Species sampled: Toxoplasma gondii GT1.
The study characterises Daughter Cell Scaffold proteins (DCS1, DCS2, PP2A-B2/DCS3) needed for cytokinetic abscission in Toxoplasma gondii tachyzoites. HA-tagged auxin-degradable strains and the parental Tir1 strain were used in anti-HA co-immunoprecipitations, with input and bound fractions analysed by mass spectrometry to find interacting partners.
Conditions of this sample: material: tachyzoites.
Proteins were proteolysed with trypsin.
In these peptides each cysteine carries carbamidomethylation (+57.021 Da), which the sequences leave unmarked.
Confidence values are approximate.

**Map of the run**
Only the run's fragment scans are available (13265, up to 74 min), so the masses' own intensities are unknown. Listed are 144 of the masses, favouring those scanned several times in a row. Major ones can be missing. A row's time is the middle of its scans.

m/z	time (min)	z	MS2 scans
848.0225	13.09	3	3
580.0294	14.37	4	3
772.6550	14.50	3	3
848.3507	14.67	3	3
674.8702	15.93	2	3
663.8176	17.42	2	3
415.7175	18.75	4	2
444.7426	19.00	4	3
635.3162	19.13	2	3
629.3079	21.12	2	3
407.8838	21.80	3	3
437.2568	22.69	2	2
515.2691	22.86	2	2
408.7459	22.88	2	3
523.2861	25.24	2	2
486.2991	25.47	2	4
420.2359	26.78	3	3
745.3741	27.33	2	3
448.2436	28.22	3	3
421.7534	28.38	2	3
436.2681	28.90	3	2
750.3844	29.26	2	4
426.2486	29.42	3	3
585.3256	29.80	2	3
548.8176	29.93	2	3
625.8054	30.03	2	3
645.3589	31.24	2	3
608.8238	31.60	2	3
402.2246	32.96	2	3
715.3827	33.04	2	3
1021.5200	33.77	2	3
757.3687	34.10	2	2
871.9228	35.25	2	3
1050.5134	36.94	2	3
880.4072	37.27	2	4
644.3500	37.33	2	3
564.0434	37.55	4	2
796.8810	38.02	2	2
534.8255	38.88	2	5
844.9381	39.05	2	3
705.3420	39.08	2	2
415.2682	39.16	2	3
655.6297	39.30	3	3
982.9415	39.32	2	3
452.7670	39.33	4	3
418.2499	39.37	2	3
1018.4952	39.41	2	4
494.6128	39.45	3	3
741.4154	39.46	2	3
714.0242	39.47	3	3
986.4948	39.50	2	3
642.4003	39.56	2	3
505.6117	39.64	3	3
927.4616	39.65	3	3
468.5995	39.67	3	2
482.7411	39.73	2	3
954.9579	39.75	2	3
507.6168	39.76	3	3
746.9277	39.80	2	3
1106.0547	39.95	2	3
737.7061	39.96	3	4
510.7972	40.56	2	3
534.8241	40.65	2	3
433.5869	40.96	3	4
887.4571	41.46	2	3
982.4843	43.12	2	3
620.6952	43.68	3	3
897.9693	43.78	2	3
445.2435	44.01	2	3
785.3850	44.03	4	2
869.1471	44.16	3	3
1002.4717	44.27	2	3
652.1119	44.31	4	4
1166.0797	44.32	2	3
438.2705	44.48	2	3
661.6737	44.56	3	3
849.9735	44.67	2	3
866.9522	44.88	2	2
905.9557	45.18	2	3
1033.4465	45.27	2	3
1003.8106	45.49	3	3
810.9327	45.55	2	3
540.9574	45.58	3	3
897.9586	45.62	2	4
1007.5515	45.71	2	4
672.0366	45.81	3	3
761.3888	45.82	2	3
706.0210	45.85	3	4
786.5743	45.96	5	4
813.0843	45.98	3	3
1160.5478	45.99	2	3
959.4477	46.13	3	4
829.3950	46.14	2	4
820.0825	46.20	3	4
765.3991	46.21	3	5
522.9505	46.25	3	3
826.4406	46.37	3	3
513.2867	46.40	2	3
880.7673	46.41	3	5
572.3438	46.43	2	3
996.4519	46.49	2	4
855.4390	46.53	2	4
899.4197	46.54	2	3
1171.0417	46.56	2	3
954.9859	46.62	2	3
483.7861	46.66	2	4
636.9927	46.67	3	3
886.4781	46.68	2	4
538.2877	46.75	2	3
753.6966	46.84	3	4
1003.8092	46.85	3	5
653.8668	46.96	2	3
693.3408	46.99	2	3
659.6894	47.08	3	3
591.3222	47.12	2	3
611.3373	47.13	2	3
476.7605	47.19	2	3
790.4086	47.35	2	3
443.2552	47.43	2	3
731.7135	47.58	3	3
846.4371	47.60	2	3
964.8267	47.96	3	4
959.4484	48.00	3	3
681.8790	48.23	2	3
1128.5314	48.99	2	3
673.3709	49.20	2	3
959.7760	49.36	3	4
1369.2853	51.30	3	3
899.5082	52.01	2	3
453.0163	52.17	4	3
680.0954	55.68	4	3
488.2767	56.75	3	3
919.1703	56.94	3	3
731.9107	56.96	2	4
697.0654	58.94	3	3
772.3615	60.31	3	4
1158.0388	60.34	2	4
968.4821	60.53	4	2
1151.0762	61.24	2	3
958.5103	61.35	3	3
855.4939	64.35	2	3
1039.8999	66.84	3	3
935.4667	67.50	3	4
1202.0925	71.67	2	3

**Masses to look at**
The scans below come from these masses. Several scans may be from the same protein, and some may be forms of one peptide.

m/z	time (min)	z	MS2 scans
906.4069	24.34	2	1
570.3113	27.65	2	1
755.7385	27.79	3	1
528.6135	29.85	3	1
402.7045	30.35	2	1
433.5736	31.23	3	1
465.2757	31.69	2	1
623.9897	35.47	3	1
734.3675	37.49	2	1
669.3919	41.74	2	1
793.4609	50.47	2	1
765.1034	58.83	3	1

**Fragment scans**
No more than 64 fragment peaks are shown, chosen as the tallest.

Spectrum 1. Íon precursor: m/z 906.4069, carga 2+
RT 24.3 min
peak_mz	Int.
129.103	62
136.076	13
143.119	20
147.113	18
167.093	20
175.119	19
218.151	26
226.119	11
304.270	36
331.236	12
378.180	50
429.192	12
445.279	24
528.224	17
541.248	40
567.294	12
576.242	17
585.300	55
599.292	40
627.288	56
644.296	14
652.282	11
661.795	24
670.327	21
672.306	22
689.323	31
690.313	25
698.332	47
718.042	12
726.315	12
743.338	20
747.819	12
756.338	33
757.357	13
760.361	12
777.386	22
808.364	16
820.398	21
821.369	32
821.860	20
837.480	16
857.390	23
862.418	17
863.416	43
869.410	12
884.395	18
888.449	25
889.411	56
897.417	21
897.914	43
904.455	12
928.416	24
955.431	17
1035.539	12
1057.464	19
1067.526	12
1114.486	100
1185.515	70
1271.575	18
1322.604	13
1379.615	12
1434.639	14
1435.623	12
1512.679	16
Proposed sequence: AVFDGHAGEATSQYCAK
Conf.: 99%
Alternative assignments: nothing close
Source protein: protein-serine/threonine phosphatase (TGGT1_270320, A0A125YP66)
Fragment annotation: y1 +K 147.113; y2 +A 218.151; y3 +C 378.180; y4 +Y 541.248; y6 +SQ 756.338; y7 +T 857.390; y8 +A 928.416; y9 +E 1057.464; y10 +G 1114.486; y11 +A 1185.515; y12 +H 1322.604; y12++ 661.795; y13 +G 1379.615; y13++ 690.313; y14++ +D 747.819; b6 627.288; b7 +A 698.332; b9 +GE 884.395; b10 +A 955.431; b13 +TSQ 1271.575; b14 +Y 1434.639; y1-H2O 129.103; y5-NH3 652.282; a2 143.119; Imm-Y 136.076

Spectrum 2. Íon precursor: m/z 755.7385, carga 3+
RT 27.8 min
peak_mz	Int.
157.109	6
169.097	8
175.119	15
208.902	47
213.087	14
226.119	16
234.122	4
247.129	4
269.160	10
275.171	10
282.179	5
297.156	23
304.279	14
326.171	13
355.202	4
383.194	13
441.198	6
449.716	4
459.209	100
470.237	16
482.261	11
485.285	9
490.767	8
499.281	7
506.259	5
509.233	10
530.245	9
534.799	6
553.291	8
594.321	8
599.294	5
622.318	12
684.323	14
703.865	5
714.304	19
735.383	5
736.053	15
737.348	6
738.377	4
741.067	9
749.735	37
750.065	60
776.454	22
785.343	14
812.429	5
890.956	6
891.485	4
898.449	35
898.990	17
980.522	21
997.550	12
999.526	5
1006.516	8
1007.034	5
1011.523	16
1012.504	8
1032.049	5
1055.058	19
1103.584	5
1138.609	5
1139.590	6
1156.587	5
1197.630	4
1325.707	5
Proposed sequence: RPTDEDAILVSAPATSRPNVR
Conf.: 99%
Alternative assignments: nothing close
Source protein: protein-serine/threonine phosphatase (TGGT1_270320, A0A125YP66)
Fragment annotation: y1 +R 175.119; y4 +PNV 485.285; y9 997.550; y9++ 499.281; y10++ +A 534.799; y15++ 776.454; y19++ 1006.516; y20++ +P 1055.058; b4 470.237; b6 +ED 714.304; b7 +A 785.343; b8++ +I 449.716; b9 +L 1011.523; b9++ 506.259; b11 +VS 1197.630; b17++ 890.956; y1-H2O 157.109; y7-NH3 812.429; y9-NH3 980.522; y9-NH3++ 490.767; y11-NH3 1138.609; b8-NH3++ 441.198; p-H2O+++ 749.735; p-NH3+++ 750.065

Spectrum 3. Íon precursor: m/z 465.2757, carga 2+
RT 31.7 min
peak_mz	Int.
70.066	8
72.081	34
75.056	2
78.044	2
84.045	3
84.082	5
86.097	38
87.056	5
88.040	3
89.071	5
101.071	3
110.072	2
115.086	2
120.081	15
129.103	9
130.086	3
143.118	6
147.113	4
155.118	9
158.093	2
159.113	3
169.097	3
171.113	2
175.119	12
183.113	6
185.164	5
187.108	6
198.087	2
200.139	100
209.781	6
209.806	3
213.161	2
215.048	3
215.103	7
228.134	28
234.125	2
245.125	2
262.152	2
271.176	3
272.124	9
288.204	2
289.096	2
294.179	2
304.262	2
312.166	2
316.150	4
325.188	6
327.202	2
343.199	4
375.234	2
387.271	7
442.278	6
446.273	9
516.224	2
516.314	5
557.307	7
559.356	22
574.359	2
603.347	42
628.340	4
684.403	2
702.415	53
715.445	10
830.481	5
Proposed sequence: VDGVLALSR
Conf.: 99%
Alternative assignments: nothing close
Source protein: protein-serine/threonine phosphatase (TGGT1_270320, A0A125YP66)
Fragment annotation: y1 +R 175.119; y2 +S 262.152; y3 +L 375.234; y4 +A 446.273; y5 +L 559.356; y7 +GV 715.445; y8 +D 830.481; b2 +VD 215.103; b3 +G 272.124; y1-NH3 158.093; y2-NH3 245.125; y5-H2O++ 271.176; a2 187.108; Imm-V 72.081; Imm-L/I 86.097; Imm-D 88.040

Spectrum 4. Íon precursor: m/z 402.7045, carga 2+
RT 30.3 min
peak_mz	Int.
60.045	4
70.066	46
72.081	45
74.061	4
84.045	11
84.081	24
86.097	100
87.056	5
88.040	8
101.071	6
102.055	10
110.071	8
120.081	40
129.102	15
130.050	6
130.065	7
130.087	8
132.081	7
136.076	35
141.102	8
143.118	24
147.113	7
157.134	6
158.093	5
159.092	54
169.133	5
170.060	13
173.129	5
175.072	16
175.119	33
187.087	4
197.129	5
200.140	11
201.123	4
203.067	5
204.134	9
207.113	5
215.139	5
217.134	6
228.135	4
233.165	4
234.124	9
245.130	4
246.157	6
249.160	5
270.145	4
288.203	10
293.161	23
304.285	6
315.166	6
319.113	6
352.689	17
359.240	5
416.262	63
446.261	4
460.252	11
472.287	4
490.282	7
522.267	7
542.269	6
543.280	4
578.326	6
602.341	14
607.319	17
Proposed sequence: DSWGLAR
Conf.: 80%
Alternative assignments: nothing close
Source protein: 1,4-alpha-glucan branching enzyme (TGGT1_316520, S7UM15), if the peptide is right
Fragment annotation: y1 +R 175.119; y2 +A 246.157; y3 +L 359.240; y4 +G 416.262; y5 +W 602.341; b2 +DS 203.067; y1-NH3 158.093; y5-NH3++ 293.161; a1 88.040; a2 175.072; Imm-S 60.045; Imm-L/I 86.097; Imm-W 159.092

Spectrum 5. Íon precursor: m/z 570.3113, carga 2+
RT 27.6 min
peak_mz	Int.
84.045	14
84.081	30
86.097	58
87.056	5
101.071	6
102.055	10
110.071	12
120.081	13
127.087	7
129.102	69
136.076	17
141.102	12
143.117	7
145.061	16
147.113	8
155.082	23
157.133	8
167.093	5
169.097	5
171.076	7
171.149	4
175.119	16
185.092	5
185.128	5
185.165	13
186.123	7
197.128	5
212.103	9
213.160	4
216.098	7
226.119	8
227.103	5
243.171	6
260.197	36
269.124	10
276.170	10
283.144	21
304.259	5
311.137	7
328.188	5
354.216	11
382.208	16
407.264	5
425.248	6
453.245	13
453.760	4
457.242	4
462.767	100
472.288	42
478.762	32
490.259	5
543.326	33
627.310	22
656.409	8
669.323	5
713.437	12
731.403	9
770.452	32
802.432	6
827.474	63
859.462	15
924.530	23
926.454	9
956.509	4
Proposed sequence: SGAPGGGLAPSLR
Conf.: 99%
Alternative assignments: nothing close
Source protein: 6-pyruvoyltetrahydropterin synthase (TGGT1_305800, A0A125YHD8)
Fragment annotation: y1 +R 175.119; y4 +PSL 472.288; y5 +A 543.326; y6 +L 656.409; y7 +G 713.437; y8 +G 770.452; y9 +G 827.474; y10 +P 924.530; y10++ 462.767; b2 +SG 145.061; b3 +A 216.098; y10-H2O++ 453.760; int. PG-CO 127.087; int. AP-CO 141.102; int. PG 155.082; int. LA-CO 157.133; int. AP 169.097; int. PS 185.092; int. LA 185.128; int. PGG 212.103; int. GAP 226.119; int. PGGG 269.124; int. PGGGL 382.208; int. PGGGLA 453.245; Imm-L/I 86.097

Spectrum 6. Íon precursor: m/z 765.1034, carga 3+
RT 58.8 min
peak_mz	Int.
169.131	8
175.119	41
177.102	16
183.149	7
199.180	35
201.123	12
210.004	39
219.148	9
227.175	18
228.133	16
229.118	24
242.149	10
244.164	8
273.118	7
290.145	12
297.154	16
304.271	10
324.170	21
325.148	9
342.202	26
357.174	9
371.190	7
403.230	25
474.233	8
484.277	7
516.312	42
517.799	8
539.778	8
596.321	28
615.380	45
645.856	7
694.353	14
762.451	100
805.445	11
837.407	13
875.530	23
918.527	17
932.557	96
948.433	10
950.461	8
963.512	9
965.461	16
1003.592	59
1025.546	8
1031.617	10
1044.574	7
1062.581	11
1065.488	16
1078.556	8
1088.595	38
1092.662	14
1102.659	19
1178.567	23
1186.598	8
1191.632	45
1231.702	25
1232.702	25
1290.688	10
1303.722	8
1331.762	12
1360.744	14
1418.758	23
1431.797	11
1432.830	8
Proposed sequence: LLQELQHTVEVAGIFVLLDR
Conf.: 99%
Alternative assignments: nothing close
Source protein: orotate phosphoribosyltransferase (TGGT1_259660, A0A125YGM4)
Fragment annotation: y1 +R 175.119; y2 +D 290.145; y3 +L 403.230; y4 +L 516.312; y5 +V 615.380; y6 +F 762.451; y7 +I 875.530; y8 +G 932.557; y9 +A 1003.592; y10 +V 1102.659; y11 +E 1231.702; b2 +LL 227.175; b4 +QE 484.277; b8 963.512; b9 +V 1062.581; b10 +E 1191.632; b10++ 596.321; b11 +V 1290.688; b11++ 645.856; b13 +AG 1418.758; y2-NH3 273.118; y18-NH3++ 1025.546; b9-H2O 1044.574; a2 199.180; int. TV 201.123; int. VAG 228.133; int. VE 229.118; int. LQ 242.149; int. LLD 342.202; int. EVAG 357.174; int. LQE 371.190; y11 M+1 1232.702

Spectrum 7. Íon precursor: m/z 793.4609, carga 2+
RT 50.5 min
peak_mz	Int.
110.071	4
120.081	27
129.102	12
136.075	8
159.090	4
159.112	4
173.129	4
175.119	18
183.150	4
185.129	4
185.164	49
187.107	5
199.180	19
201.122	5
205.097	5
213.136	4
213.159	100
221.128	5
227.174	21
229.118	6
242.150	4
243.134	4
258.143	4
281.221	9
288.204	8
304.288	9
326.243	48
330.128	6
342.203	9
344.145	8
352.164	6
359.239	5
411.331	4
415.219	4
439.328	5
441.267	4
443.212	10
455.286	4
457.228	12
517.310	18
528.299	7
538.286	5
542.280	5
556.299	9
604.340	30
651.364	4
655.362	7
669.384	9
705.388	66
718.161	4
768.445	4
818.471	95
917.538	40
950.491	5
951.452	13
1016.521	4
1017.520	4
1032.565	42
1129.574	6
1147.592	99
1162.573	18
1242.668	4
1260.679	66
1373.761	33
Proposed sequence: VLLLDDVLTSGTAIR
Conf.: 99%
Alternative assignments: nothing close
Source protein: orotate phosphoribosyltransferase (TGGT1_259660, A0A125YGM4)
Fragment annotation: y1 +R 175.119; y2 +I 288.204; y3 +A 359.239; y5 +GT 517.310; y6 +S 604.340; y7 +T 705.388; y8 +L 818.471; y9 +V 917.538; y10 +D 1032.565; y11 +D 1147.592; y12 +L 1260.679; y13 +L 1373.761; b2 +VL 213.159; b3 +L 326.243; b4 +L 439.328; b6 +DD 669.384; b7 +V 768.445; y11-H2O 1129.574; y12-H2O 1242.668; b6-H2O 651.364; a2 185.164; a4 411.331; int. AI 185.129; int. LL-CO 199.180; int. LD-CO 201.122; int. LL 227.174; int. LD 229.118; int. DDV 330.128; int. LLD 342.203; int. LDD 344.145; int. LDDV 443.212; int. LLLD 455.286; int. LLDD 457.228

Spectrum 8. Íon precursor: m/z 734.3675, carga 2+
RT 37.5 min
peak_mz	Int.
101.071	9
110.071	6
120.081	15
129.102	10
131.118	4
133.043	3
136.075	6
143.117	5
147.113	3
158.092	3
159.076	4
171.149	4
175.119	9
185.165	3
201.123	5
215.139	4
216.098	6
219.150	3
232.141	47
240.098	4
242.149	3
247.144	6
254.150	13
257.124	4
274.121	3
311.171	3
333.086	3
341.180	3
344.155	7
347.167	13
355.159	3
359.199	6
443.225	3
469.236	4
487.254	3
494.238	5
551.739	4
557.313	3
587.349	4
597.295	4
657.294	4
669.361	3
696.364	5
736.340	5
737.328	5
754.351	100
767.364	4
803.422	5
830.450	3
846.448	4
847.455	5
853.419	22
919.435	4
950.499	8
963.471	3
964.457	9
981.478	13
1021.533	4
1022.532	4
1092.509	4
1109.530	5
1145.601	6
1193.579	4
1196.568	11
Proposed sequence: GTLSQQVPYFN(+0.98)GR
Conf.: 99%
Alternative assignments: nothing close
Source protein: H/ACA ribonucleoprotein complex subunit (TGGT1_272010, A0A125YY65)
Fragment annotation: y1 +R 175.119; y2 +G 232.141; y3 +N(+0.98) 347.167; y4 +F 494.238; y5 +Y 657.294; y6 +P 754.351; y7 +V 853.419; y8 +Q 981.478; y9 +Q 1109.530; y10 +S 1196.568; b2 +GT 159.076; b5 +LSQ 487.254; y1-NH3 158.092; y6-NH3 737.328; y8-NH3 964.457; y9-NH3 1092.509; b3-H2O 254.150; b4-H2O 341.180; b5-H2O 469.236; b6-H2O 597.295; b7-H2O 696.364; int. LS 201.123; int. TL 215.139; int. SQ 216.098; int. QQ 257.124; int. SQQ 344.155; int. SQQV 443.225; Imm-Q 101.071; Imm-F 120.081; Imm-Y 136.075

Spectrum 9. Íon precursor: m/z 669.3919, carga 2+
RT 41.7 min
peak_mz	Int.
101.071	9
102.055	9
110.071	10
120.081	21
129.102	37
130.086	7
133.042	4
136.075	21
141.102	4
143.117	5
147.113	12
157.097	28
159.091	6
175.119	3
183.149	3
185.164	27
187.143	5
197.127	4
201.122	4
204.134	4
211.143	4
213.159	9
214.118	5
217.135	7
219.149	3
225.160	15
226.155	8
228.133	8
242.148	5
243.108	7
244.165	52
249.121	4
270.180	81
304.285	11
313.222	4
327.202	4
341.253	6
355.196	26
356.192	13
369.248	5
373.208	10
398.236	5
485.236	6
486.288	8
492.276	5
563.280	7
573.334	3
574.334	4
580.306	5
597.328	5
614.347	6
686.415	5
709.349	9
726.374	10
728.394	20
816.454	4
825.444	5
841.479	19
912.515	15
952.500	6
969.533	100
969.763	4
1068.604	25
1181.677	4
Proposed sequence: GVLVGALNQLEPK
Conf.: 99%
Alternative assignments: nothing close
Source protein: orotate phosphoribosyltransferase (TGGT1_259660, A0A125YGM4)
Fragment annotation: y1 +K 147.113; y2 +P 244.165; y3 +E 373.208; y4 +L 486.288; y5 +Q 614.347; y6 +N 728.394; y7 +L 841.479; y8 +A 912.515; y9 +G 969.533; y10 +V 1068.604; y11 +L 1181.677; b2 +GV 157.097; b3 +L 270.180; b4 +V 369.248; y1-NH3 130.086; y2-H2O 226.155; y3-H2O 355.196; y5-NH3 597.328; y6-NH3++ 356.192; y9-NH3 952.500; a2 129.102; a4 341.253; int. VL-CO 185.164; int. VL 213.159; int. LN 228.133; int. QL 242.148; int. NQ 243.108; int. NQLE 485.236; Imm-Q 101.071; Imm-E 102.055

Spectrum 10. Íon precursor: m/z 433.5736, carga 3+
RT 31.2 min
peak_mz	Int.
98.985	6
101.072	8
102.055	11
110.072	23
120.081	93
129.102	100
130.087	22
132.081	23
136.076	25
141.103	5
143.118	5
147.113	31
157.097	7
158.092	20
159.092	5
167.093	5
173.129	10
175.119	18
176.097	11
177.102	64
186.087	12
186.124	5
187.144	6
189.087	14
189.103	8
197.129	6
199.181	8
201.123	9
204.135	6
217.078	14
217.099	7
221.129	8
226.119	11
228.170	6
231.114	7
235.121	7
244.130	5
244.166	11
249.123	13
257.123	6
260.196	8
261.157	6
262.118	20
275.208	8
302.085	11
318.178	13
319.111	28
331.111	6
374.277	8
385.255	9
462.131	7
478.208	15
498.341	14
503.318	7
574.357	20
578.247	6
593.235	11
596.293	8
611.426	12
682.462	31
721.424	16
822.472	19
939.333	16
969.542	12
Proposed sequence: LSEFTFAEVKK
Conf.: 99%
Alternative assignments: nothing close
Source protein: protein-serine/threonine phosphatase (TGGT1_270320, A0A125YP66)
Fragment annotation: y1 +K 147.113; y2 +K 275.208; y3 +V 374.277; y4 +E 503.318; y5 +A 574.357; y6 +F 721.424; y7 +T 822.472; y8 +F 969.542; b2 +LS 201.123; y1-H2O 129.102; y1-NH3 130.087; a2 173.129; Imm-E 102.055; Imm-F 120.081

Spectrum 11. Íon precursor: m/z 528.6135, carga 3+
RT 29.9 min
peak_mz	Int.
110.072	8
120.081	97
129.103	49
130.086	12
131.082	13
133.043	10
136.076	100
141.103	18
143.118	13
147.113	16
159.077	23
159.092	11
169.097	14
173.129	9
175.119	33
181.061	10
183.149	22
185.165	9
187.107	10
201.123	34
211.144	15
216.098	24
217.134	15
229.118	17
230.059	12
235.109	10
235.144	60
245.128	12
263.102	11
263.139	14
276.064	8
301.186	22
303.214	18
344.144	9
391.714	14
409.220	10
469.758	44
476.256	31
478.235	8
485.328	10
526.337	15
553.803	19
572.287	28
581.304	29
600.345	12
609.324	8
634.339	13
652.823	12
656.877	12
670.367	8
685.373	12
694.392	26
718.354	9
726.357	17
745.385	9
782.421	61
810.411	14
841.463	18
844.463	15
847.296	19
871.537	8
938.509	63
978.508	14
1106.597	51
Proposed sequence: VYSQPAPFIYDRK
Conf.: 99%
Alternative assignments: nothing close
Source protein: orotate phosphoribosyltransferase (TGGT1_259660, A0A125YGM4)
Fragment annotation: y1 +K 147.113; y2 +R 303.214; y4 +YD 581.304; y5 +I 694.392; y6 +F 841.463; y7 +P 938.509; y7++ 469.758; y9 +PA 1106.597; y9++ 553.803; b2 +VY 263.139; b4 +SQ 478.235; y1-H2O 129.103; y1-NH3 130.086; y10-NH3++ 609.324; b2-H2O 245.128; a2 235.144; int. PA-CO 141.103; int. PA 169.097; int. SQ 216.098; Imm-F 120.081; Imm-Y 136.076

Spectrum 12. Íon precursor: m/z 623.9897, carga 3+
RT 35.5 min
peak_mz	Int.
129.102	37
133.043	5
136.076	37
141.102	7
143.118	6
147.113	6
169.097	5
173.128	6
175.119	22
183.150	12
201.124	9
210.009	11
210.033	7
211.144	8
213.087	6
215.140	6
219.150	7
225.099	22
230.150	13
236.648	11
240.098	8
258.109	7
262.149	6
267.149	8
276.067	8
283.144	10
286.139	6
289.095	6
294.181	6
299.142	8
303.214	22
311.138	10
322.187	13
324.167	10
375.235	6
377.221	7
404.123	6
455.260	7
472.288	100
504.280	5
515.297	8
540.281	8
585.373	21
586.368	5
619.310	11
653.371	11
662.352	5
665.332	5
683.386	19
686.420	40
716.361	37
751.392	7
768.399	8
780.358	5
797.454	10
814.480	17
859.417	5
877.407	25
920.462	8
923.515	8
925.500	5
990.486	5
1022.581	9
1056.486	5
Proposed sequence: TKFYIDCQQTLPLSR
Conf.: 99%
Alternative assignments: nothing close
Source protein: H/ACA ribonucleoprotein complex subunit (TGGT1_272010, A0A125YY65)
Fragment annotation: y1 +R 175.119; y2 +S 262.149; y3 +L 375.235; y4 +P 472.288; y4++ 236.648; y5 +L 585.373; y6 +T 686.420; y7 +Q 814.480; b2 +TK 230.150; b3 +F 377.221; b4 +Y 540.281; b5 +I 653.371; b6 +D 768.399; b8 +CQ 1056.486; y4-NH3 455.260; y7-NH3 797.454; int. LS-CO 173.128; int. LP-CO 183.150; int. LS 201.124; int. LP 211.144; int. TL 215.140; int. DC 276.067; int. FY-CO 283.144; int. CQ 289.095; int. FY 311.138; int. DCQ 404.123; Imm-C(cam) 133.043; Imm-Y 136.076

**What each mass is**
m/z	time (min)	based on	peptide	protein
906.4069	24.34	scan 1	AVFDGHAGEATSQYCAK	protein-serine/threonine phosphatase (A0A125YP66)
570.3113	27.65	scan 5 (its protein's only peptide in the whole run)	SGAPGGGLAPSLR	6-pyruvoyltetrahydropterin synthase (A0A125YHD8) (rests on one peptide)
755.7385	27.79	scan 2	RPTDEDAILVSAPATSRPNVR	protein-serine/threonine phosphatase (A0A125YP66)
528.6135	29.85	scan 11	VYSQPAPFIYDRK	orotate phosphoribosyltransferase (A0A125YGM4)
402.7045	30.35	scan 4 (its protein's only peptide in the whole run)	DSWGLAR (uncertain)	1,4-alpha-glucan branching enzyme (S7UM15), if the peptide is right (rests on one peptide)
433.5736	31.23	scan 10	LSEFTFAEVKK	protein-serine/threonine phosphatase (A0A125YP66)
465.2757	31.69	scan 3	VDGVLALSR	protein-serine/threonine phosphatase (A0A125YP66)
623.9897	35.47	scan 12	TKFYIDCQQTLPLSR	H/ACA ribonucleoprotein complex subunit (A0A125YY65)
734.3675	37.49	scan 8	GTLSQQVPYFN(+0.98)GR	H/ACA ribonucleoprotein complex subunit (A0A125YY65)
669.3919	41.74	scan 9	GVLVGALNQLEPK	orotate phosphoribosyltransferase (A0A125YGM4)
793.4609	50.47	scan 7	VLLLDDVLTSGTAIR	orotate phosphoribosyltransferase (A0A125YGM4)
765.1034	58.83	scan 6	LLQELQHTVEVAGIFVLLDR	orotate phosphoribosyltransferase (A0A125YGM4)

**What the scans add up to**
- Scans 1, 2, 3 and 10: 4 peptides of protein-serine/threonine phosphatase (TGGT1_270320, A0A125YP66). These scans cover residues 186-206, 209-225, 234-244 and 389-397 of its 538 residues.
- Scans 6, 7, 9 and 11: 4 peptides of orotate phosphoribosyltransferase (TGGT1_259660, A0A125YGM4). These scans cover residues 120-132, 141-153, 167-181 and 186-205 of its 283 residues.
- Scans 8 and 12: 2 peptides of H/ACA ribonucleoprotein complex subunit (TGGT1_272010, A0A125YY65). These scans cover residues 67-79 and 120-134 of its 210 residues.